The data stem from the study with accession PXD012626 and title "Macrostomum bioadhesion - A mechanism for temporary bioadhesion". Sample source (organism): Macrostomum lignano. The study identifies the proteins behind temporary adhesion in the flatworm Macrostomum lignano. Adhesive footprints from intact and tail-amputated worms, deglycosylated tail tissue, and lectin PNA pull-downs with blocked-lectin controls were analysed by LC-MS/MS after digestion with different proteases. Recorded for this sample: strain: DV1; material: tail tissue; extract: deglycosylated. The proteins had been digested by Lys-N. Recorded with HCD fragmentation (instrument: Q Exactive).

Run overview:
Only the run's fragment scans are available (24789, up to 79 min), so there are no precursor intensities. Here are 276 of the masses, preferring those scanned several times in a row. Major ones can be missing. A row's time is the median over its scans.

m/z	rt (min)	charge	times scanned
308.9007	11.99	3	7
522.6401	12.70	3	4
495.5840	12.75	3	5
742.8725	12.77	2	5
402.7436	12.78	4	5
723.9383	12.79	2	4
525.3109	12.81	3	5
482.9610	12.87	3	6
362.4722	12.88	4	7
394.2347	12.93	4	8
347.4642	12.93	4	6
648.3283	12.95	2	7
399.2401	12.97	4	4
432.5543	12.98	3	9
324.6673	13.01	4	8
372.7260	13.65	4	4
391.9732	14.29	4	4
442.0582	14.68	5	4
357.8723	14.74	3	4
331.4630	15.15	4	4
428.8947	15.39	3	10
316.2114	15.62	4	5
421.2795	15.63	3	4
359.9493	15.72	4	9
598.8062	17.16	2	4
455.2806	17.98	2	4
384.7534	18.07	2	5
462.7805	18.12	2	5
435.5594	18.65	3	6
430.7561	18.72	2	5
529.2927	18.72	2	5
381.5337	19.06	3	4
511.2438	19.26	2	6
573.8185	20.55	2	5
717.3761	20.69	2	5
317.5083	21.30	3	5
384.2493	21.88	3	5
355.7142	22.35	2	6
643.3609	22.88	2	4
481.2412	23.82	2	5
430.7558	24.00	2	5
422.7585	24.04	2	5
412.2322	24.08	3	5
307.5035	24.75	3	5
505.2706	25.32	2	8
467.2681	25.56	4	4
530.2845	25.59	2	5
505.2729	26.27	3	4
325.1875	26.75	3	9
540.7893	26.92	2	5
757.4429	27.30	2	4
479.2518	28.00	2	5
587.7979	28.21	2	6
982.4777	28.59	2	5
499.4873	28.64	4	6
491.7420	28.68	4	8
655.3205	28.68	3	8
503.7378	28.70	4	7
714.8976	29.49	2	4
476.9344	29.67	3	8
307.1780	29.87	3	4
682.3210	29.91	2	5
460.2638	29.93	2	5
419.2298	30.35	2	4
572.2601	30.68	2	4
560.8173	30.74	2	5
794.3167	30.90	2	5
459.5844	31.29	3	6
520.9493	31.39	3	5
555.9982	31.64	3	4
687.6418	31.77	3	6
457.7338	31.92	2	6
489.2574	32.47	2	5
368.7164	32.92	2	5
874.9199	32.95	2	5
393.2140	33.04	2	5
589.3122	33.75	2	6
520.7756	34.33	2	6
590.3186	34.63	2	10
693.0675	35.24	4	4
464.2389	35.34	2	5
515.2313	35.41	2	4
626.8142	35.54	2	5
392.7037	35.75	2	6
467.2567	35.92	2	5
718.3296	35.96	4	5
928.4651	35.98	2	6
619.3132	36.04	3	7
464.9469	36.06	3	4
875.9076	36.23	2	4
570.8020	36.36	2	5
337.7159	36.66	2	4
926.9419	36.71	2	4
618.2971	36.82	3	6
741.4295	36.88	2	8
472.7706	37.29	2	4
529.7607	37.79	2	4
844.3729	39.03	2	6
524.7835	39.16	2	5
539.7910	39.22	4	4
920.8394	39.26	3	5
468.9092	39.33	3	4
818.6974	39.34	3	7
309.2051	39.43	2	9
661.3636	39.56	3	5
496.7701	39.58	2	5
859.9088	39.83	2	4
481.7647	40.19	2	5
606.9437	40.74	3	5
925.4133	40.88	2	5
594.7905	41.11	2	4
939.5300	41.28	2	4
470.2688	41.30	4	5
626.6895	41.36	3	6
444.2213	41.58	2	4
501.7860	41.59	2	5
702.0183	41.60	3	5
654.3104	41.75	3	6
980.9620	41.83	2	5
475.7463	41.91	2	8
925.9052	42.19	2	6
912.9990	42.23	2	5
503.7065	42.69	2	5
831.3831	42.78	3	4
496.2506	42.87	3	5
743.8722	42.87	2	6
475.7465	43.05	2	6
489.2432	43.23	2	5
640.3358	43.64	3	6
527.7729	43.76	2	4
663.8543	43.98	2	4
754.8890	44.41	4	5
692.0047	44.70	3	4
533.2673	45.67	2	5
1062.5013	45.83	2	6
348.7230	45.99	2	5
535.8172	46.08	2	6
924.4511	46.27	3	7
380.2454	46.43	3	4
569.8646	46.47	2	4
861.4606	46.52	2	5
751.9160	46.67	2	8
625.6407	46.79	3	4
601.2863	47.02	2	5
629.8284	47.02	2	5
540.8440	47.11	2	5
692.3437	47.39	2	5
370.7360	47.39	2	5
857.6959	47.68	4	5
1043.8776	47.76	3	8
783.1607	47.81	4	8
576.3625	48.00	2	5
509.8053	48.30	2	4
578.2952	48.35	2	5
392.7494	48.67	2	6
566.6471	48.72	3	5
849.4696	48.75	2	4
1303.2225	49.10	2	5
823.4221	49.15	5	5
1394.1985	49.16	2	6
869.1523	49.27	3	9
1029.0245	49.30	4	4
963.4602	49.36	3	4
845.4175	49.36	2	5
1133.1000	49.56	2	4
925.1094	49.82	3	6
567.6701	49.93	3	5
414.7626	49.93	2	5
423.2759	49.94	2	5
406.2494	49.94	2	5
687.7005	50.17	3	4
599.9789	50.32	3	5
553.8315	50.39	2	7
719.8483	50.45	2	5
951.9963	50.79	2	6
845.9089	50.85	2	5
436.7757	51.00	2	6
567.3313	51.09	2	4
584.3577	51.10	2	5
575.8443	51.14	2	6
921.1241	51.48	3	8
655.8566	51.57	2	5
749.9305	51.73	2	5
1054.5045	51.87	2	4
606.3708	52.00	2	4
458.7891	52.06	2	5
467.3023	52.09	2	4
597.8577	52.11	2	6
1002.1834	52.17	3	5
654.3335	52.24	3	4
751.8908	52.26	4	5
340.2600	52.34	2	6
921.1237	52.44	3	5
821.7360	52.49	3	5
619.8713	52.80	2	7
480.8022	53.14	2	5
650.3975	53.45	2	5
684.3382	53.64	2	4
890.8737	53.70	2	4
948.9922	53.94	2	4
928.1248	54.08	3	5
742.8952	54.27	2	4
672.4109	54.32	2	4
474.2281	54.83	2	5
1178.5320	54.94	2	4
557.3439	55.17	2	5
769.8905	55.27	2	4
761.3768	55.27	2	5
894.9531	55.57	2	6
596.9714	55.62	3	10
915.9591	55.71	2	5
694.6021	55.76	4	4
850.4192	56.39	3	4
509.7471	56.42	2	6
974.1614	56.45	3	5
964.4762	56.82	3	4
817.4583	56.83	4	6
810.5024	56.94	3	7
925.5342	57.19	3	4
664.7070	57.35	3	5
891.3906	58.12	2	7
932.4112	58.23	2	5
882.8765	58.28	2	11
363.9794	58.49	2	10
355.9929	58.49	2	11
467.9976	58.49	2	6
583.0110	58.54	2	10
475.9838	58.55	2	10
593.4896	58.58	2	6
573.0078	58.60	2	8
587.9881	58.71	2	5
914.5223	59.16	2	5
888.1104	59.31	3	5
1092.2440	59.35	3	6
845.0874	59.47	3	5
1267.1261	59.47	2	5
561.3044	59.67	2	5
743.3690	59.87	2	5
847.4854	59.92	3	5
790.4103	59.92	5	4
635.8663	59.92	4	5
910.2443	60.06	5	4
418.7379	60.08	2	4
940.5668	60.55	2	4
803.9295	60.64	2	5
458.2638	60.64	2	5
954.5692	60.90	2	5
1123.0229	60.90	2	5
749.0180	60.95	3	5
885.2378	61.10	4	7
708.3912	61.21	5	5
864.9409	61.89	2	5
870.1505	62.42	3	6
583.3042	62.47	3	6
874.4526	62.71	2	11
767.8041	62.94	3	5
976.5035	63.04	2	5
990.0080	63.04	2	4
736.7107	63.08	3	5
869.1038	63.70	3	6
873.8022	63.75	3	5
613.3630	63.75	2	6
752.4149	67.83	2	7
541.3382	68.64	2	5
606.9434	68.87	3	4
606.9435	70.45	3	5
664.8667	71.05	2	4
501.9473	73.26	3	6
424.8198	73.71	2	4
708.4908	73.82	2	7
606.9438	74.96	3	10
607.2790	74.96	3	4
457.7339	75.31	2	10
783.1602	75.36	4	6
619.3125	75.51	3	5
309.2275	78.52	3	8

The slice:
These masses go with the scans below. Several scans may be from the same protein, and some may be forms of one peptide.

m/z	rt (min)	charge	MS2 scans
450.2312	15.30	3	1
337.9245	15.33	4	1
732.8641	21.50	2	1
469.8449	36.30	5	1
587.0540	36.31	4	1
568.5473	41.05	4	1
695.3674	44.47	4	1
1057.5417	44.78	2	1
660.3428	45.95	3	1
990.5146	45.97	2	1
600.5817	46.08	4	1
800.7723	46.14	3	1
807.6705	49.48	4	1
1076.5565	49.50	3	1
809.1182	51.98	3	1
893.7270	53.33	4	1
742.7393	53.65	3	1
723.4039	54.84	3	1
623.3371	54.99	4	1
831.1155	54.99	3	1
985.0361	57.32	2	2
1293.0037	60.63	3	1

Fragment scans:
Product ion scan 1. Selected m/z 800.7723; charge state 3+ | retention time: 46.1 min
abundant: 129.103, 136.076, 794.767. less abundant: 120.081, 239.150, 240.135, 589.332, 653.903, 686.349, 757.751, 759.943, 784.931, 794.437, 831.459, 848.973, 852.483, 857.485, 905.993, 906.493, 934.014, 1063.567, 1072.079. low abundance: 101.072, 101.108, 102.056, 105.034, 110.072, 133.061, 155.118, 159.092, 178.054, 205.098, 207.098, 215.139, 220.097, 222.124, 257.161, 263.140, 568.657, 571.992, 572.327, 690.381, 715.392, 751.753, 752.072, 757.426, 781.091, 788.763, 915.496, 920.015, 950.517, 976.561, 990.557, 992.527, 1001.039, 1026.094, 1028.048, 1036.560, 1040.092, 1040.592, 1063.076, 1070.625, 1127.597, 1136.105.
Top hit: KQAATADALARLRSDLETRLAE picked at isotope +1
Estimated confidence: highly likely
Other contenders: none found
Peaks accounted for: {"Imm-Q": 101.072, "a1": 101.108, "Imm-E": 102.056, "b2-H2O": 239.150, "b2-NH3": 240.135, "b2": 257.161, "y5": 589.332, "b7": 686.349, "b15++": 784.931, "parent-H2O+++": 794.437, "parent-NH3+++": 794.767, "y7": 831.459, "y15-NH3++": 848.973, "y15++": 857.485, "b17++": 905.993, "y16-NH3++": 906.493, "y17++": 950.517, "y18-NH3++": 992.527, "y18++": 1001.039, "y19-NH3++": 1028.048, "y19++": 1036.560, "y20-H2O++": 1063.076, "y20-NH3++": 1063.567, "y20++": 1072.079, "y21-NH3++": 1127.597, "y21++": 1136.105}

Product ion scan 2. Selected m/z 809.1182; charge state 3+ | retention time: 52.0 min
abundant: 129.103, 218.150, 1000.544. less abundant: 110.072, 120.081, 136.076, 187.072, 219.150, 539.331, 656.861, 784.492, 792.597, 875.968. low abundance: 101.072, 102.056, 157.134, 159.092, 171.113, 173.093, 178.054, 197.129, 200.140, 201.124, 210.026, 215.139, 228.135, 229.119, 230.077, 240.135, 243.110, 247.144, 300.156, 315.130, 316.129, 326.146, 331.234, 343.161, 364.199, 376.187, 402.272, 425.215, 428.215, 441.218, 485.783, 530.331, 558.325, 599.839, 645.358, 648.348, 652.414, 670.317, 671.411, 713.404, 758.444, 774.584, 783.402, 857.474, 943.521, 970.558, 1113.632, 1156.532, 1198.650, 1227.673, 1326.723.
Top hit: KEKTALLGELDNLGGQLDQAIKA
Estimated confidence: almost certain
Other contenders: none found
Peaks accounted for: {"Imm-Q": 101.072, "Imm-E": 102.056, "y2-H2O": 200.140, "y2-NH3": 201.124, "y2": 218.150, "int(LGG)": 228.135, "b2-H2O": 240.135, "int(GGQ)": 243.110, "int(LGE)": 300.156, "int(DQA)": 315.130, "y3": 331.234, "int(LDN)": 343.161, "y4": 402.272, "int(LDQA)": 428.215, "b9++": 485.783, "y5": 530.331, "b5": 558.325, "b11++": 599.839, "y6": 645.358, "b12-NH3++": 648.348, "b12++": 656.861, "b6": 671.411, "b13++": 713.404, "y7": 758.444, "b7": 784.492, "y9": 943.521, "b9": 970.558, "y10": 1000.544, "y11": 1113.632, "y12": 1227.673}

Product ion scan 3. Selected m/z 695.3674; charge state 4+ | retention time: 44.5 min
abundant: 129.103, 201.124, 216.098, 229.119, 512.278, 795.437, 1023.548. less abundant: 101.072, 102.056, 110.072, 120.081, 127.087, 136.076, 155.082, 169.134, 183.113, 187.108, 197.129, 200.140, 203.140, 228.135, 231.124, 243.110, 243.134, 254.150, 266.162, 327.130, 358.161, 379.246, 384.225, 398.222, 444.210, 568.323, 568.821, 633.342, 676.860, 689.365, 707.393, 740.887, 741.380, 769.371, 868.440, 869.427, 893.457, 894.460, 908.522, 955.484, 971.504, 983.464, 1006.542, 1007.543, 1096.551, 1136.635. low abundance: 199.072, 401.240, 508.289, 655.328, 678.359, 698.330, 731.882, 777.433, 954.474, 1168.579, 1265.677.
Top hit: KHLESTVLDLESQIDVANRANQNLA
Estimated confidence: almost certain
Other contenders: none found
Peaks accounted for: {"Imm-Q": 101.072, "Imm-E": 102.056, "Imm-H": 110.072, "b3+++": 127.087, "y2": 203.140, "b2": 266.162, "int(DLE)": 358.161, "b3": 379.246, "b7++": 398.222, "int(STVL)": 401.240, "int(SQID)": 444.210, "b4": 508.289, "b9++": 512.278, "b10++": 568.821, "b11++": 633.342, "b12++": 676.860, "b6-H2O": 678.359, "b13-H2O++": 731.882, "b13++": 740.887, "b7-H2O": 777.433, "b7": 795.437, "b8": 908.522, "y9-NH3": 954.474, "y9": 971.504, "b9": 1023.548, "b10": 1136.635, "y11-NH3": 1168.579, "b11": 1265.677}

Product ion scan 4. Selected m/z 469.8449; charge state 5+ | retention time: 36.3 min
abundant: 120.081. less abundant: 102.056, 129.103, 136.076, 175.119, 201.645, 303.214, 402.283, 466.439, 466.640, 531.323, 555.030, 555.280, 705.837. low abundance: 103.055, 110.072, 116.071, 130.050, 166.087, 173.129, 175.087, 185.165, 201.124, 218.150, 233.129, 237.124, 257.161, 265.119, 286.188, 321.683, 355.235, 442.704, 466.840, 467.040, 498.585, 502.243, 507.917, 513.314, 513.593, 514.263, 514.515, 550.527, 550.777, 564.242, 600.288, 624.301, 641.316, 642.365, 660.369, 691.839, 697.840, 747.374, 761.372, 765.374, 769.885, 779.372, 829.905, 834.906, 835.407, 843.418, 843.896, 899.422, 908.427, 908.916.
Top hit: KYERDFVSRVEEFEEVKR
Estimated confidence: highly likely
Other contenders: none found
Peaks accounted for: {"Imm-E": 102.056, "Imm-F": 120.081, "Imm-Y": 136.076, "y1": 175.119, "y3++": 201.645, "y4-H2O++": 257.161, "y2-NH3": 286.188, "y2": 303.214, "y5-H2O++": 321.683, "y3": 402.283, "parent-NH3^5": 466.439, "parent-NH3^5 M+1": 466.640, "parent-NH3^5 M+2": 466.840, "parent-NH3^5 M+3": 467.040, "y4-H2O": 513.314, "b12+++": 513.593, "int(RVEE)": 514.263, "y4": 531.323, "int(YERD)": 564.242, "y5-H2O": 642.365, "y5": 660.369, "b12-NH3++": 761.372, "b12++": 769.885, "b13-NH3++": 834.906, "b13-NH3++ M+1": 835.407, "b13++": 843.418, "b14-NH3++": 899.422}

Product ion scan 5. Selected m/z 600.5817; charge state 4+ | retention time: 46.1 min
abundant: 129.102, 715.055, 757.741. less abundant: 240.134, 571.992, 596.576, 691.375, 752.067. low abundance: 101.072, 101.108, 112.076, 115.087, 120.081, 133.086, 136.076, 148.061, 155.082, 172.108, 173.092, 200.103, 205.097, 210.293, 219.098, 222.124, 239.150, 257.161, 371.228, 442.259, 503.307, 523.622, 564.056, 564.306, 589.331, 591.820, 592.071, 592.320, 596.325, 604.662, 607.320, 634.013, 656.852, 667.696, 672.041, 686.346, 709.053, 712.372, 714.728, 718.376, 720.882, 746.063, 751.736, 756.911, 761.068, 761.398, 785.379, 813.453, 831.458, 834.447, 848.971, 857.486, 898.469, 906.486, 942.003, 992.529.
Top hit: KQAATADALARLRSDLETRLAE
Estimated confidence: almost certain
Other contenders: none found
Peaks accounted for: {"Imm-Q": 101.072, "a1": 101.108, "b2-H2O++": 120.081, "y1": 148.061, "int(AT-H2O)": 155.082, "int(QA-CO)": 172.108, "int(AT)": 173.092, "int(QA)": 200.103, "y2": 219.098, "b2-H2O": 239.150, "b2-NH3": 240.134, "b2": 257.161, "b15+++": 523.622, "y15+++": 571.992, "y5": 589.331, "parent-NH3++++": 596.325, "parent-NH3++++ M+1": 596.576, "y17+++": 634.013, "y18+++": 667.696, "b7": 686.346, "y19+++": 691.375, "y20+++": 715.055, "y6": 718.376, "y13-NH3++": 756.911, "y21+++": 757.741, "y7-H2O": 813.453, "y7": 831.458, "y15-NH3++": 848.971, "y15++": 857.486, "y16-NH3++": 906.486, "y17-NH3++": 942.003, "y18-NH3++": 992.529}

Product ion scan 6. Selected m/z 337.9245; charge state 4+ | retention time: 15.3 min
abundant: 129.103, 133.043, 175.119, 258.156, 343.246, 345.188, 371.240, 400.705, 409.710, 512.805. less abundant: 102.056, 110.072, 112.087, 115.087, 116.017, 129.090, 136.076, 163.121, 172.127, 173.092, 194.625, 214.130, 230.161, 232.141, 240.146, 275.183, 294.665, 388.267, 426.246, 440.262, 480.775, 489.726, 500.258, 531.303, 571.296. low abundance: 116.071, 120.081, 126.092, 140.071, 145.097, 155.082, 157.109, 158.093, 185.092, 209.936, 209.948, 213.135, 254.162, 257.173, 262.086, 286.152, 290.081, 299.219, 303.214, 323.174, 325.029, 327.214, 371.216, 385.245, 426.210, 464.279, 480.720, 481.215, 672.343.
Top hit: RTIC[Carbamidomethyl]ETAERGR
Estimated confidence: almost certain
Other contenders: none found
Peaks accounted for: {"Imm-E": 102.056, "Imm-R-NH3": 112.087, "Imm-C(cam)": 133.043, "int(TA-CO)": 145.097, "int(TA-H2O)": 155.082, "y1-H2O": 157.109, "y1-NH3": 158.093, "int(TA)": 173.092, "y1": 175.119, "y3++": 194.625, "y2-H2O": 214.130, "a2": 230.161, "y2": 232.141, "b2-H2O": 240.146, "b2": 258.156, "int(C[Carbamidomethyl]E-CO)": 262.086, "y5-NH3++": 286.152, "int(C[Carbamidomethyl]E)": 290.081, "y5++": 294.665, "a3": 343.246, "y6++": 345.188, "y3-NH3": 371.216, "b3": 371.240, "y7-H2O++": 400.705, "y7++": 409.710, "y8-H2O++": 480.720, "y8++": 489.726, "y4-NH3": 500.258, "y5-NH3": 571.296, "y6-NH3": 672.343}

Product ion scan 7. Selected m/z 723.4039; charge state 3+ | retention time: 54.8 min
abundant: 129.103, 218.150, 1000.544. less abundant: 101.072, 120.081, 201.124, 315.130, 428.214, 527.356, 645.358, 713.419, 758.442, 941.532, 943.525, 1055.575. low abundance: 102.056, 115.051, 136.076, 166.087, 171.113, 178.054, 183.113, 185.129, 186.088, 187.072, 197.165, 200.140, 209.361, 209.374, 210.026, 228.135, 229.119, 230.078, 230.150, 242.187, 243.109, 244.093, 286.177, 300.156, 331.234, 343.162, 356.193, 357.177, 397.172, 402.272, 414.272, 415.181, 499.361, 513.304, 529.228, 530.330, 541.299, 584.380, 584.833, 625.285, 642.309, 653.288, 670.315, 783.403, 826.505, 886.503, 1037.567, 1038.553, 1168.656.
Relative to scan 2, this peptide measures about 257.14 Da lighter. The peaks in common include that scan's y2, y3, y4, y5, y6, y7, y9 and y10. Shifted by that mass, divided by the ion's charge: scan 2's b6 to 414.272 (b4 here), b7 to 527.356 (b5 here), b9 to 713.419 (b7 here), b13++ to 584.833 (b11++ here).
Top hit: KTALLGELDNLGGQLDQAIKA
Estimated confidence: almost certain
Other contenders: none found
Peaks accounted for: {"Imm-Q": 101.072, "Imm-E": 102.056, "int(GG)": 115.051, "int(LG)": 171.113, "int(AL)": 185.129, "int(GQ)": 186.088, "int(GE)": 187.072, "y2-H2O": 200.140, "y2-NH3": 201.124, "y2": 218.150, "int(NL)": 228.135, "int(LD)": 229.119, "int(DN)": 230.078, "b2": 230.150, "int(IK)": 242.187, "int(GGQ)": 243.109, "int(DQ)": 244.093, "int(TAL)": 286.177, "int(LGE)": 300.156, "int(DQA)": 315.130, "y3": 331.234, "int(LDN)": 343.162, "int(LGGQ)": 356.193, "int(QLD)": 357.177, "y4": 402.272, "b4": 414.272, "int(GELD)": 415.181, "int(LDQA)": 428.214, "a5": 499.361, "y5-NH3": 513.304, "b5": 527.356, "y5": 530.330, "b6": 584.380, "b11++": 584.833, "y6": 645.358, "b7": 713.419, "y7": 758.442, "b8": 826.505, "y8": 886.503, "b9": 941.532, "y9": 943.525, "y10": 1000.544, "b10-H2O": 1037.567, "b10-NH3": 1038.553, "b10": 1055.575, "b11": 1168.656}

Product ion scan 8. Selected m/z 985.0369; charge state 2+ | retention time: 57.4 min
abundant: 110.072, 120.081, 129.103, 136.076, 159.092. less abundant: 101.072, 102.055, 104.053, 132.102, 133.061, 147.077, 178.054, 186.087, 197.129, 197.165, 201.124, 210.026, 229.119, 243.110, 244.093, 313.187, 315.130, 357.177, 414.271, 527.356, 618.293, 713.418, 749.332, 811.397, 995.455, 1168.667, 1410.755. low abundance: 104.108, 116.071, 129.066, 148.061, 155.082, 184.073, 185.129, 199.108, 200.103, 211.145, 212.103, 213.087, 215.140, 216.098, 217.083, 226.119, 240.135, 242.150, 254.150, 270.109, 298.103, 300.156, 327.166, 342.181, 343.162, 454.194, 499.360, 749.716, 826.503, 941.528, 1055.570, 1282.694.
Against scan 7, the neutral mass is about 199.13 Da lighter. The peaks in common include that scan's b4, b5, b7, b8, b9, b10 and b11. Moved by the same mass: scan 7's y3 to 132.102 (y1 here).
Top hit: KTALLGELDNLGGQLDQAI
Estimated confidence: highly likely
Other contenders: none found
Peaks accounted for: {"Imm-Q": 101.072, "Imm-E": 102.055, "y1": 132.102, "y2-H2O": 185.129, "y3-H2O": 313.187, "b4": 414.271, "a5": 499.360, "b5": 527.356, "b7": 713.418, "b8": 826.503, "b9": 941.528, "b10": 1055.570, "b11": 1168.667, "b13": 1282.694, "b14": 1410.755}

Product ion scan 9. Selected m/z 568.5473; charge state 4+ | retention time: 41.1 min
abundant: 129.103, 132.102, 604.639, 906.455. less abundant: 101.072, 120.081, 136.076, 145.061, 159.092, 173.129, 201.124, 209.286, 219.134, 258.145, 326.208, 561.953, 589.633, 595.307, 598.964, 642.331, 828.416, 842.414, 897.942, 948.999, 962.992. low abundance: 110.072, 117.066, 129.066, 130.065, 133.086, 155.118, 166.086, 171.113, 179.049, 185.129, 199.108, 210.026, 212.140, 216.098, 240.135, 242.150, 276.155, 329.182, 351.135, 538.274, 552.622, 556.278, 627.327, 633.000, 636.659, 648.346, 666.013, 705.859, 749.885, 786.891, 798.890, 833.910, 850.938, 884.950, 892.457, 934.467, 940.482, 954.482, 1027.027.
Top hit: KSADDRIAQLERDNAQLAGSL
Estimated confidence: highly likely
Other contenders: none found
Peaks accounted for: {"Imm-Q": 101.072, "int(GS-CO)": 117.066, "int(AG)": 129.066, "y1": 132.102, "int(GS)": 145.061, "int(IA)": 185.129, "b2-NH3": 199.108, "y2-H2O": 201.124, "int(AGS)": 216.098, "y2": 219.134, "int(QL)": 242.150, "y3-H2O": 258.145, "y3": 276.155, "y4-H2O": 329.182, "b14+++": 538.274, "b15+++": 561.953, "b16+++": 604.639, "b17+++": 642.331, "b18+++": 666.013, "b13++": 749.885, "b15-NH3++": 833.910, "b16-NH3++": 897.942, "b16++": 906.455, "b17-NH3++": 954.482, "b17++": 962.992, "b19++": 1027.027}

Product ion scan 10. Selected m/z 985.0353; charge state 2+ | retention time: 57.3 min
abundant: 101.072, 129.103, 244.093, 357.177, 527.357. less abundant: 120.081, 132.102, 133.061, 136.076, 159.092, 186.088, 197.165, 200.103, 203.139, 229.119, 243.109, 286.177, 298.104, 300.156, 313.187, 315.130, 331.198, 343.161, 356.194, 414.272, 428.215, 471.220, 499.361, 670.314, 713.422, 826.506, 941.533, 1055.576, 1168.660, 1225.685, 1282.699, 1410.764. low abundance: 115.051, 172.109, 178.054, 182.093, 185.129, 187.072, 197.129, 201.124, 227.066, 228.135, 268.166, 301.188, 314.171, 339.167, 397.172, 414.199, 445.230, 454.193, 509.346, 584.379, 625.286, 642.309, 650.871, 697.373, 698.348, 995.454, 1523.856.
The same precursor as scan 8 and at about the same time. The peaks in common include that scan's b7, b8, b9, b10, b11, b13, b14 and y1.
Top hit: KTALLGELDNLGGQLDQAI
Estimated confidence: almost certain
Other contenders: none found
Peaks accounted for: {"Imm-Q": 101.072, "y1": 132.102, "y2-H2O": 185.129, "y2": 203.139, "int(LGG)": 228.135, "int(GGQ)": 243.109, "int(TAL-H2O)": 268.166, "int(TAL)": 286.177, "int(LGE)": 300.156, "b3": 301.188, "y3-H2O": 313.187, "y3-NH3": 314.171, "int(DQA)": 315.130, "y3": 331.198, "int(LDN)": 343.161, "int(LGGQ)": 356.194, "int(QLD)": 357.177, "int(GQLD)": 414.199, "b4": 414.272, "y4-H2O": 428.215, "a5": 499.361, "b5-H2O": 509.346, "b5": 527.357, "b6": 584.379, "b14-NH3++": 697.373, "b7": 713.422, "b8": 826.506, "b9": 941.533, "b10": 1055.576, "b11": 1168.660, "b12": 1225.685, "b13": 1282.699, "b14": 1410.764, "b15": 1523.856}

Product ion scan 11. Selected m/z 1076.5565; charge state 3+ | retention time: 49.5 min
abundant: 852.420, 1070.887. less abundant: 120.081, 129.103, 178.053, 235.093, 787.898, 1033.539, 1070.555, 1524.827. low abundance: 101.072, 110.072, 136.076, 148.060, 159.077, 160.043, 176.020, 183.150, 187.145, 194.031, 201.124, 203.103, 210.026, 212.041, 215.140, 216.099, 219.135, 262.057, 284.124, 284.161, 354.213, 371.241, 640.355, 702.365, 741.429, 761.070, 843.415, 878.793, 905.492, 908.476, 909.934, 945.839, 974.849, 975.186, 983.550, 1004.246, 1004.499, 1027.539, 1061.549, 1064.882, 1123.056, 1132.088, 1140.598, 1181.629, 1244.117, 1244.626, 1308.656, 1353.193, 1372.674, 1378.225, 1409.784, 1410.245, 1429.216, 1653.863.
Top hit: LTRIQELEALLEDERRANEVSQGALSASE
Estimated confidence: highly likely
Other contenders: none found
Peaks accounted for: {"Imm-Q": 101.072, "y1": 148.060, "int(SA)": 159.077, "a2": 187.145, "int(LS)": 201.124, "b2": 215.140, "int(SQ)": 216.099, "y2": 235.093, "b3-NH3": 354.213, "b3": 371.241, "b6": 741.429, "y15++": 787.898, "y16-H2O++": 843.415, "y16++": 852.420, "b15++": 905.492, "y17++": 909.934, "b8": 983.550, "parent-H2O+++": 1070.555, "parent-NH3+++": 1070.887, "y21++": 1123.056, "b19-NH3++": 1132.088, "b19++": 1140.598, "b20-NH3++": 1181.629, "y23++": 1244.117, "y23++ M+1": 1244.626, "y24++": 1308.656, "b24-NH3++": 1353.193, "y25++": 1372.674, "y26++": 1429.216, "b13": 1524.827, "b14": 1653.863}

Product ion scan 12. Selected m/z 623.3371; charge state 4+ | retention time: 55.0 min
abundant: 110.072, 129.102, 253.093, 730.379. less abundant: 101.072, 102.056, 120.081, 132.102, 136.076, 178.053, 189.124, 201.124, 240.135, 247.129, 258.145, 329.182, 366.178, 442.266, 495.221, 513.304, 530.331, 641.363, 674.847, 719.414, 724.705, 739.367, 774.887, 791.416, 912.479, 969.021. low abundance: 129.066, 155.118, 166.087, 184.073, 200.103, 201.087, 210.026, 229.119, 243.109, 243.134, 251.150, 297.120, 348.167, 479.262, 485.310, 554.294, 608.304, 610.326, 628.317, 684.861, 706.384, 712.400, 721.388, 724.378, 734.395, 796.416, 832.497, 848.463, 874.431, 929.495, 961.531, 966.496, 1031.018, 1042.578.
Top hit: KEALAQAEEERLVNIELHDLLG
Estimated confidence: almost certain
Other contenders: none found
Peaks accounted for: {"Imm-Q": 101.072, "Imm-E": 102.056, "Imm-H": 110.072, "y2": 189.124, "b2-H2O": 240.135, "b2": 258.145, "b3": 329.182, "int(LHD)": 366.178, "b4": 442.266, "int(LHDL)": 479.262, "a5": 485.310, "int(ELHD)": 495.221, "b5": 513.304, "y5": 554.294, "b11++": 628.317, "b6": 641.363, "b12++": 684.861, "b7": 712.400, "y19+++": 721.388, "b19+++": 730.379, "b13++": 734.395, "b14++": 791.416, "y7": 796.416, "b16++": 912.479, "b17++": 969.021}

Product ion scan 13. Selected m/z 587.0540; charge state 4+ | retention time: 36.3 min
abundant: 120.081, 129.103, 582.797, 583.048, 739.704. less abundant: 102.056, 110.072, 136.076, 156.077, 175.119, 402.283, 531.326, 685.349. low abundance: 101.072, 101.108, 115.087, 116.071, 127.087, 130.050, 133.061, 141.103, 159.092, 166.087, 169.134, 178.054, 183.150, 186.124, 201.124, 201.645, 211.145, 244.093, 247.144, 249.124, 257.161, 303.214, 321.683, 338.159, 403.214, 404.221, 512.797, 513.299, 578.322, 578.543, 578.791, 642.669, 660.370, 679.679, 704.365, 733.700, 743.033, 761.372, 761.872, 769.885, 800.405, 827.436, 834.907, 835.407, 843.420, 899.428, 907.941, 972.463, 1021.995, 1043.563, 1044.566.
Same neutral mass as scan 4, at another charge and at about the same time. Shared peaks include scan 4's b12++, b13++, y1, y2, y3, y3++, y4 and y5.
Top hit: KYERDFVSRVEEFEEVKR
Estimated confidence: almost certain
Other contenders: none found
Peaks accounted for: {"a1": 101.108, "Imm-E": 102.056, "Imm-F": 120.081, "Imm-Y": 136.076, "y1": 175.119, "y3++": 201.645, "int(FV)": 247.144, "y4-H2O++": 257.161, "y2": 303.214, "y5-H2O++": 321.683, "b5-NH3++": 338.159, "y3": 402.283, "y6++": 404.221, "y4": 531.326, "y9++": 582.797, "y5": 660.370, "y16+++": 685.349, "y11++": 704.365, "y17+++": 739.704, "b12-NH3++": 761.372, "b12-NH3++ M+1": 761.872, "b12++": 769.885, "y13++": 827.436, "b13-NH3++": 834.907, "b13-NH3++ M+1": 835.407, "b13++": 843.420, "b14-NH3++": 899.428, "b14++": 907.941, "b15++": 972.463, "b16++": 1021.995}

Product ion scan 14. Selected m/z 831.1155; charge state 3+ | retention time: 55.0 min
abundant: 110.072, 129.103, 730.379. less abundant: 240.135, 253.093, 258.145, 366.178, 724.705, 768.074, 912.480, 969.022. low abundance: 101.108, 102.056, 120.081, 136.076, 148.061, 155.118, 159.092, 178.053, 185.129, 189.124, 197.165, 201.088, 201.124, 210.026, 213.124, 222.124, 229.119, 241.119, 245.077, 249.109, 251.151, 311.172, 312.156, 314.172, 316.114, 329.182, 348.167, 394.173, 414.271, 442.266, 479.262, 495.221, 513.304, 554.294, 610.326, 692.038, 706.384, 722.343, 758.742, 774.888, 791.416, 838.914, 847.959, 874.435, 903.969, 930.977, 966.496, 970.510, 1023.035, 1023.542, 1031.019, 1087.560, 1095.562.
Top hit: KEALAQAEEERLVNIELHDLLG picked at isotope +1
Estimated confidence: highly likely
Other contenders: none found
Peaks accounted for: {"a1": 101.108, "Imm-E": 102.056, "Imm-H": 110.072, "y2": 189.124, "b4-NH3++": 213.124, "b2-H2O": 240.135, "b2-NH3": 241.119, "b2": 258.145, "b3-H2O": 311.172, "b3-NH3": 312.156, "int(EAL)": 314.172, "b3": 329.182, "int(LHD)": 366.178, "a4": 414.271, "b4": 442.266, "int(LHDL)": 479.262, "int(ELHD)": 495.221, "b5": 513.304, "y5": 554.294, "b14++": 791.416, "b15++": 847.959, "b16-NH3++": 903.969, "b16++": 912.480, "b17++": 969.022, "y9": 1023.542}

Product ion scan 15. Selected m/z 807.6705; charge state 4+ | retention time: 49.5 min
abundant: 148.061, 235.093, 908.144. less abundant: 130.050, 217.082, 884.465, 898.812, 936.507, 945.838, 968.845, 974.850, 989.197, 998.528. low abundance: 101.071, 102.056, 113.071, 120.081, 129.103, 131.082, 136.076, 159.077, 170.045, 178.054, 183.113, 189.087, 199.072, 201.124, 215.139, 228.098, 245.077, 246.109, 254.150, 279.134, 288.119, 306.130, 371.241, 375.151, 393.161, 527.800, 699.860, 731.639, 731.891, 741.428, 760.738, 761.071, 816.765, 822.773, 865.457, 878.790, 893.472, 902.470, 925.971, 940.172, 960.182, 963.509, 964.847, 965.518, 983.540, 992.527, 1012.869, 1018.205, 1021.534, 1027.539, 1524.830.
Same neutral mass as scan 11, in a different charge state and at about the same time. Recurring here: that scan's b2, b3, b6, b13, y1 and y2.
Top hit: LTRIQELEALLEDERRANEVSQGALSASE
Estimated confidence: almost certain
Other contenders: none found
Peaks accounted for: {"Imm-Q": 101.071, "Imm-E": 102.056, "y1-H2O": 130.050, "int(SA-CO)": 131.082, "y1": 148.061, "int(SA)": 159.077, "int(LS-H2O)": 183.113, "int(LS)": 201.124, "b2": 215.139, "y2-H2O": 217.082, "int(SAS-H2O)": 228.098, "y2": 235.093, "int(ED)": 245.077, "int(SAS)": 246.109, "y3-H2O": 288.119, "y3": 306.130, "b3": 371.241, "y4-H2O": 375.151, "y4": 393.161, "b9++": 527.800, "b6": 741.428, "b19+++": 760.738, "b19+++ M+1": 761.071, "b21+++": 822.773, "b22+++": 865.457, "b23+++": 884.465, "b24+++": 908.144, "b25+++": 945.838, "b26+++": 974.850, "b27+++": 998.528, "b28+++": 1027.539, "b13": 1524.830}

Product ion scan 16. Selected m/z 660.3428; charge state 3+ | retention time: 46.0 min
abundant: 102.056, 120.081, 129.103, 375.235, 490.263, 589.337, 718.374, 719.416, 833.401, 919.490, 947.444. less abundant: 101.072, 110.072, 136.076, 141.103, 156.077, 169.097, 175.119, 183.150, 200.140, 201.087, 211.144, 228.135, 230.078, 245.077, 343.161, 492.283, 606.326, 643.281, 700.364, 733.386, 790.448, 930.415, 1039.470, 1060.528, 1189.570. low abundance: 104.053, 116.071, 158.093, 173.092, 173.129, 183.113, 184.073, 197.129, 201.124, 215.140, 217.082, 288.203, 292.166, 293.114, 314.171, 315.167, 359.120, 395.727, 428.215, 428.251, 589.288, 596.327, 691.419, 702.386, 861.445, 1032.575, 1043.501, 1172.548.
Top hit: KYTVNIAELNDEVDSLR
Estimated confidence: almost certain
Other contenders: none found
Peaks accounted for: {"Imm-E": 102.056, "Imm-Y": 136.076, "y1-NH3": 158.093, "int(AE-CO)": 173.092, "int(TV-CO)": 173.129, "y1": 175.119, "int(TV-H2O)": 183.113, "int(NI-CO)": 200.140, "int(AE)": 201.087, "int(TV)": 201.124, "int(DE-CO)": 217.082, "int(NI)": 228.135, "int(ND)": 230.078, "int(DE)": 245.077, "y2": 288.203, "b2": 292.166, "int(IAE)": 314.171, "int(TVN)": 315.167, "int(LND)": 343.161, "int(NDE)": 359.120, "y3": 375.235, "b7++": 395.727, "int(NIAE)": 428.215, "int(TVNI)": 428.251, "y4": 490.263, "b4": 492.283, "y5": 589.337, "b5": 606.326, "a6": 691.419, "y6-H2O": 700.364, "b6-NH3": 702.386, "y6": 718.374, "b6": 719.416, "b7": 790.448, "y7": 833.401, "b8": 919.490, "y8-NH3": 930.415, "y8": 947.444, "b9": 1032.575, "y9-NH3": 1043.501, "y9": 1060.528, "y10-NH3": 1172.548, "y10": 1189.570}

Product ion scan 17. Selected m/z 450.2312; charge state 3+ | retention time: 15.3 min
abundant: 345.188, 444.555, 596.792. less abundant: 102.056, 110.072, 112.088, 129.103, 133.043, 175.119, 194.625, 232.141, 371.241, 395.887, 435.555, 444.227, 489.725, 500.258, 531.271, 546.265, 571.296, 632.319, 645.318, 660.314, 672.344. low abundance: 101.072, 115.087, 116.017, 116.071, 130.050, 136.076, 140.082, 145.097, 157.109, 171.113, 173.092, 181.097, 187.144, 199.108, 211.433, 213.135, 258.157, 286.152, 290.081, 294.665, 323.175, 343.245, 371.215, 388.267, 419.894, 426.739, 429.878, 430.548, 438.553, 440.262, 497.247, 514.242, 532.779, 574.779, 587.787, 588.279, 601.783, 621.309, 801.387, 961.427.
Same neutral mass as scan 6, at another charge and at about the same time. The peaks in common include that scan's b2, b3, y1, y2, y3++, y5++, y6++ and y8++.
Top hit: RTIC[Carbamidomethyl]ETAERGR
Estimated confidence: almost certain
Other contenders: none found
Peaks accounted for: {"Imm-E": 102.056, "Imm-R-NH3": 112.088, "Imm-C(cam)": 133.043, "int(TA-CO)": 145.097, "y1-H2O": 157.109, "int(TA)": 173.092, "y1": 175.119, "y3++": 194.625, "y2": 232.141, "b2": 258.157, "y5-NH3++": 286.152, "int(C[Carbamidomethyl]E)": 290.081, "y5++": 294.665, "a3": 343.245, "y6++": 345.188, "y3-NH3": 371.215, "b3": 371.241, "parent-H2O+++": 444.227, "parent-NH3+++": 444.555, "y8++": 489.725, "y4-NH3": 500.258, "b4-NH3": 514.242, "b4": 531.271, "y9++": 546.265, "y5-NH3": 571.296, "b10++": 587.787, "y10-NH3++": 588.279, "y10++": 596.792, "a5": 632.319, "b5": 660.314, "y6-NH3": 672.344, "y7-NH3": 801.387}

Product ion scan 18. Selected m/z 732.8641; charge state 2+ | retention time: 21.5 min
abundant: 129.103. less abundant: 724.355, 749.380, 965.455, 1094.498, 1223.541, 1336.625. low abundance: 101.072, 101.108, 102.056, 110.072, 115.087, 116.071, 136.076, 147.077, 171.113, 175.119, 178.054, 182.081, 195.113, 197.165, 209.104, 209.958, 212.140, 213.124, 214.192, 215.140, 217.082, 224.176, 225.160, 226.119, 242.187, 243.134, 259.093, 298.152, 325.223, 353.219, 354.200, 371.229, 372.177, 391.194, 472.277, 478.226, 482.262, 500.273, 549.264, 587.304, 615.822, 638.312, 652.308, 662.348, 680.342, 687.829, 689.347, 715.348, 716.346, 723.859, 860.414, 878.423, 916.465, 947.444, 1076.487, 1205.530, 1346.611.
Top hit: KLEESESLASRES
Estimated confidence: almost certain
Other contenders: none found
Peaks accounted for: {"a1": 101.108, "Imm-E": 102.056, "a2": 214.192, "int(LE-CO)": 215.140, "y2-H2O": 217.082, "b2-H2O": 224.176, "b2-NH3": 225.160, "b2": 242.187, "int(LE)": 243.134, "int(EE)": 259.093, "b3-H2O": 353.219, "b3-NH3": 354.200, "b3": 371.229, "int(LEE)": 372.177, "y3": 391.194, "a4": 472.277, "y4": 478.226, "b4-H2O": 482.262, "b4": 500.273, "y5": 549.264, "b5": 587.304, "b11++": 615.822, "y6": 662.348, "b12++": 680.342, "b6": 716.346, "parent-H2O++": 723.859, "parent-NH3++": 724.355, "y7": 749.380, "y8-H2O": 860.414, "y8": 878.423, "b8": 916.465, "y9-H2O": 947.444, "y9": 965.455, "y10-H2O": 1076.487, "y10": 1094.498, "y11-H2O": 1205.530, "y11": 1223.541, "y12": 1336.625}

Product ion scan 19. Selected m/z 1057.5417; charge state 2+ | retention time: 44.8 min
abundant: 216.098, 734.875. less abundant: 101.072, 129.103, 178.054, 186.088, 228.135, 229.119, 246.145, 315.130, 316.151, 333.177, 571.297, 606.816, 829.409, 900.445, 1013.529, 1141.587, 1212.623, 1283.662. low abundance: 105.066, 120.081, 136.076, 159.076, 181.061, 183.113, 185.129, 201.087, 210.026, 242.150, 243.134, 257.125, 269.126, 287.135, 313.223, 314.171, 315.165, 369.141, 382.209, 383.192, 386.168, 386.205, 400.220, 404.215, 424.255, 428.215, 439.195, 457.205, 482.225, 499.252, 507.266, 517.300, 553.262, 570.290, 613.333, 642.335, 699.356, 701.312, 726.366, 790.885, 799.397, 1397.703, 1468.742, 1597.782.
Top hit: KALQGDTDALQAANAELASQV
Estimated confidence: almost certain
Other contenders: none found
Peaks accounted for: {"Imm-Q": 101.072, "int(AS)": 159.076, "b2-NH3": 183.113, "int(AL)": 185.129, "int(QG)": 186.088, "int(AE)": 201.087, "int(SQ)": 216.098, "y2-H2O": 228.135, "y2-NH3": 229.119, "int(LQ)": 242.150, "int(EL)": 243.134, "y2": 246.145, "int(AAN)": 257.125, "int(ASQ-H2O)": 269.126, "int(ASQ)": 287.135, "b3": 313.223, "int(AEL)": 314.171, "int(NAE)": 315.130, "y3-H2O": 315.165, "y3-NH3": 316.151, "y3": 333.177, "int(ANAE)": 386.168, "y4-H2O": 386.205, "int(LASQ)": 400.220, "y4": 404.215, "b4-NH3": 424.255, "int(DALQ)": 428.215, "b10++": 507.266, "y5": 517.300, "b11++": 571.297, "b12++": 606.816, "b6": 613.333, "b13++": 642.335, "b14++": 699.356, "b15-NH3++": 726.366, "b15++": 734.875, "b16-NH3++": 790.885, "b16++": 799.397, "b8": 829.409, "b9": 900.445, "b10": 1013.529, "b11": 1141.587, "b12": 1212.623, "b13": 1283.662, "b14": 1397.703, "b15": 1468.742, "b16": 1597.782}

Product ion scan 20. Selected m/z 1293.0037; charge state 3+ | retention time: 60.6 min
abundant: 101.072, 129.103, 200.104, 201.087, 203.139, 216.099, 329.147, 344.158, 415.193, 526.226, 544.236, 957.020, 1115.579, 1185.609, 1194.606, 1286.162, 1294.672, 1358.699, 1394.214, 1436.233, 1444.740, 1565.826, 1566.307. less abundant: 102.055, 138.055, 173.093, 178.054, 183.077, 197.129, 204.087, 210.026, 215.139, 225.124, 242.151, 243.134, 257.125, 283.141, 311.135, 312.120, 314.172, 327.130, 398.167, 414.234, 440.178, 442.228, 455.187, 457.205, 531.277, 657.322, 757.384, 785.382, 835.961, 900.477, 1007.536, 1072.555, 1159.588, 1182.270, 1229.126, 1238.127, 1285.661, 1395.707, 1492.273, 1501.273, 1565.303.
Top hit: KQSEATVSQLTVRIEELTSESASLQATLQSQQAELA picked at isotope +2
Estimated confidence: highly likely
Other contenders: none found
Peaks accounted for: {"Imm-Q": 101.072, "Imm-E": 102.055, "int(AT)": 173.093, "int(EA-H2O)": 183.077, "int(LT-H2O)": 197.129, "int(QA)": 200.104, "int(EA)": 201.087, "y2": 203.139, "int(LT)": 215.139, "int(QS)": 216.099, "int(IE-H2O)": 225.124, "int(QL)": 242.151, "int(IE)": 243.134, "int(QQ)": 257.125, "int(QAE-H2O)": 311.135, "y3-H2O": 314.172, "int(QAE)": 329.147, "int(QSQ)": 344.158, "int(LQAT)": 414.234, "int(SQQA)": 415.193, "int(QAEL)": 442.228, "int(QQAE)": 457.205, "y5": 531.277, "b15++": 835.961, "b16++": 900.477, "b17++": 957.020, "b18++": 1007.536, "b10": 1072.555, "b20++": 1115.579, "y11": 1159.588, "b22-H2O++": 1185.609, "b22++": 1194.606, "b23-H2O++": 1229.126, "b23++": 1238.127, "b24-H2O++": 1285.661, "b24-NH3++": 1286.162, "b24++": 1294.672, "b25++": 1358.699, "b26++": 1394.214, "b27-NH3++": 1436.233, "b27++": 1444.740, "b28-H2O++": 1492.273, "b28++": 1501.273, "b29++": 1565.303, "y29++": 1566.307}

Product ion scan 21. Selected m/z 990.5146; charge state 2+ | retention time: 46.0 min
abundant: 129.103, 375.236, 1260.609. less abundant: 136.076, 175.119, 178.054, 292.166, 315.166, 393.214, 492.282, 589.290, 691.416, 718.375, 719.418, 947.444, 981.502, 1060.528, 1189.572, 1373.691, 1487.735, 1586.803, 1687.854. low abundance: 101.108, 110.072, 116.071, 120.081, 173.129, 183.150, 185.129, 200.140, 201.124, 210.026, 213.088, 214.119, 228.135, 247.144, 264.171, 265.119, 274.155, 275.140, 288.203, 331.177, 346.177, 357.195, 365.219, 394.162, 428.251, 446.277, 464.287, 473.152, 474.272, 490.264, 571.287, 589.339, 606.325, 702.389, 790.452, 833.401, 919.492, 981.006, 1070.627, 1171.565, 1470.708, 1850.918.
Top hit: KYTVNIAELNDEVDSLR picked at isotope +1
Estimated confidence: almost certain
Other contenders: none found
Peaks accounted for: {"a1": 101.108, "Imm-Y": 136.076, "int(TV-CO)": 173.129, "y1": 175.119, "int(IA)": 185.129, "int(NI-CO)": 200.140, "int(TV)": 201.124, "int(VN)": 214.119, "int(NI)": 228.135, "a2": 264.171, "int(YT)": 265.119, "b2-H2O": 274.155, "b2-NH3": 275.140, "y2": 288.203, "b2": 292.166, "int(TVN)": 315.166, "a3": 365.219, "y3": 375.236, "b3": 393.214, "int(TVNI)": 428.251, "a4": 464.287, "b4-H2O": 474.272, "y4": 490.264, "b4": 492.282, "b5": 606.325, "b6-NH3": 702.389, "y6": 718.375, "b7": 790.452, "y7": 833.401, "b8": 919.492, "y8": 947.444, "parent-H2O++": 981.006, "parent-NH3++": 981.502, "y9": 1060.528, "y10-H2O": 1171.565, "y10": 1189.572, "y11": 1260.609, "y12": 1373.691, "y13-NH3": 1470.708, "y13": 1487.735, "y14": 1586.803, "y15": 1687.854, "y16": 1850.918}

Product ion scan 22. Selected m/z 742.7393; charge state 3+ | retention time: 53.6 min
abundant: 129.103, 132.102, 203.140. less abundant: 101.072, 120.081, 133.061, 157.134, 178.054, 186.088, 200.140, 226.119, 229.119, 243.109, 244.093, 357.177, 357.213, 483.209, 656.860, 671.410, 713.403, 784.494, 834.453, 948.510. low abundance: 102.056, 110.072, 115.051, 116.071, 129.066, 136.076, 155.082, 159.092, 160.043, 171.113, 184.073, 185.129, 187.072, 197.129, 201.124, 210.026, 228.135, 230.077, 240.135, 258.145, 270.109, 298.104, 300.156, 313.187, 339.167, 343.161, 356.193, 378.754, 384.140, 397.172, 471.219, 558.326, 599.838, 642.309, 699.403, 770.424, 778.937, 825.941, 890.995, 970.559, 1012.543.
Compared with scan 2, the neutral mass is about 199.14 Da lighter. Shared peaks include that scan's b5, b6, b7, b9, b11++, b12++ and b13++. Moved by the same mass: that scan's y3 to 132.102 (y1 here), y4 to 203.140 (y2 here).
Top hit: KEKTALLGELDNLGGQLDQAI
Estimated confidence: almost certain
Other contenders: none found
Peaks accounted for: {"Imm-Q": 101.072, "Imm-E": 102.056, "y1": 132.102, "y2-H2O": 185.129, "y2": 203.140, "int(LGG)": 228.135, "b2-H2O": 240.135, "int(GGQ)": 243.109, "b2": 258.145, "int(LGE)": 300.156, "y3-H2O": 313.187, "int(LDN)": 343.161, "int(LGGQ)": 356.193, "int(QLD)": 357.177, "b5": 558.326, "b11++": 599.838, "b12++": 656.860, "b6": 671.410, "b13++": 713.403, "b15++": 770.424, "b7": 784.494, "b16-NH3++": 825.941, "b16++": 834.453, "b17++": 890.995, "b18++": 948.510, "b9": 970.559, "b19++": 1012.543}

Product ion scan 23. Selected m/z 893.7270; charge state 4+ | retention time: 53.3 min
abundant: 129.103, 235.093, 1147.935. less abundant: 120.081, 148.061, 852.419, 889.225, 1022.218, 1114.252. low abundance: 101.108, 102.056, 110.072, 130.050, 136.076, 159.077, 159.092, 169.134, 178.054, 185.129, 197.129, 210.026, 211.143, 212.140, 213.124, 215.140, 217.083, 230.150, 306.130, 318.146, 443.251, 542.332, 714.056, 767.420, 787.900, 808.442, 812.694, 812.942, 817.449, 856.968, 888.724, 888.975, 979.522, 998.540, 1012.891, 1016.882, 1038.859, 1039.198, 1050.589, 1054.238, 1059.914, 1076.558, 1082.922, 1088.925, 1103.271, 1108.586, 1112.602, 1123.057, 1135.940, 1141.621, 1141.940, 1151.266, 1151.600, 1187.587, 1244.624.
Top hit: KTLLTRIQELEALLEDERRANEVSQGALSASE picked at isotope +2
Estimated confidence: highly likely
Other contenders: none found
Peaks accounted for: {"a1": 101.108, "Imm-E": 102.056, "y1-H2O": 130.050, "y1": 148.061, "int(SA)": 159.077, "int(AL)": 185.129, "int(TL-H2O)": 197.129, "b2-H2O": 212.140, "b2-NH3": 213.124, "int(TL)": 215.140, "y2-H2O": 217.083, "b2": 230.150, "y2": 235.093, "y3": 306.130, "b9++": 542.332, "y15++": 787.900, "y16++": 852.419, "parent-H2O++++": 888.724, "parent-NH3++++": 888.975, "parent-NH3++++ M+1": 889.225, "b27+++": 1022.218, "y28+++": 1038.859, "y28+++ M+1": 1039.198, "b28+++": 1059.914, "y29+++": 1076.558, "b29+++": 1088.925, "b30+++": 1112.602, "y30+++": 1114.252, "y21++": 1123.057, "b31+++": 1141.621, "y31+++": 1147.935, "y22++": 1187.587}

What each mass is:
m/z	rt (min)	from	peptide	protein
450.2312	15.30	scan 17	RTIC[Carbamidomethyl]ETAERGR	Paramyosin (A0A1I8ISG5)
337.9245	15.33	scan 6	RTIC[Carbamidomethyl]ETAERGR	Paramyosin (A0A1I8ISG5)
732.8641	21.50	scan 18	KLEESESLASRES	Paramyosin (A0A1I8ISG5)
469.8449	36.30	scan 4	KYERDFVSRVEEFEEVKR	Paramyosin (A0A1I8ISG5)
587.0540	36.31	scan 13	KYERDFVSRVEEFEEVKR	Paramyosin (A0A1I8ISG5)
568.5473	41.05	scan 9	KSADDRIAQLERDNAQLAGSL	Paramyosin (A0A1I8ISG5)
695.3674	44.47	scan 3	KHLESTVLDLESQIDVANRANQNLA	Paramyosin (A0A1I8ISG5)
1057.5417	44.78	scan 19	KALQGDTDALQAANAELASQV	Paramyosin (A0A1I8ISG5)
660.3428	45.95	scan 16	KYTVNIAELNDEVDSLR	Paramyosin (A0A1I8ISG5)
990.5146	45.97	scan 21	KYTVNIAELNDEVDSLR picked at isotope +1	Paramyosin (A0A1I8ISG5)
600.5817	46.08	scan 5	KQAATADALARLRSDLETRLAE	Paramyosin (A0A1I8ISG5)
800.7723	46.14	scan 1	KQAATADALARLRSDLETRLAE picked at isotope +1	Paramyosin (A0A1I8ISG5)
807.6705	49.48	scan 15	LTRIQELEALLEDERRANEVSQGALSASE	Paramyosin (A0A1I8ISG5)
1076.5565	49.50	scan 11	LTRIQELEALLEDERRANEVSQGALSASE	Paramyosin (A0A1I8ISG5)
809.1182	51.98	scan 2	KEKTALLGELDNLGGQLDQAIKA	Paramyosin (A0A1I8ISG5)
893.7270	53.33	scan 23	KTLLTRIQELEALLEDERRANEVSQGALSASE picked at isotope +2	Paramyosin (A0A1I8ISG5)
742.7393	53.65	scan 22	KEKTALLGELDNLGGQLDQAI	Paramyosin (A0A1I8ISG5)
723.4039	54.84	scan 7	KTALLGELDNLGGQLDQAIKA	Paramyosin (A0A1I8ISG5)
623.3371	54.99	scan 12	KEALAQAEEERLVNIELHDLLG	Paramyosin (A0A1I8ISG5)
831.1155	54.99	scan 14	KEALAQAEEERLVNIELHDLLG picked at isotope +1	Paramyosin (A0A1I8ISG5)
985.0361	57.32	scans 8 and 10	KTALLGELDNLGGQLDQAI	Paramyosin (A0A1I8ISG5)
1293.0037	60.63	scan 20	KQSEATVSQLTVRIEELTSESASLQATLQSQQAELA picked at isotope +2	Paramyosin (A0A1I8ISG5)

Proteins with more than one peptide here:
- Scans 1, 2, 3, 4, 5, 6, 7, 8, 9, 10, 11, 12, 13, 14, 15, 16, 17, 18, 19, 20, 21, 22 and 23: 16 peptides of Paramyosin (A0A1I8ISG5). These scans cover residues 1096-1112, 1120-1142, 1275-1292, 1327-1383, 1390-1410, 1458-1479, 1518-1542, 1546-1577, 1591-1601, 1698-1710 and 1750-1771 of its 1858 residues.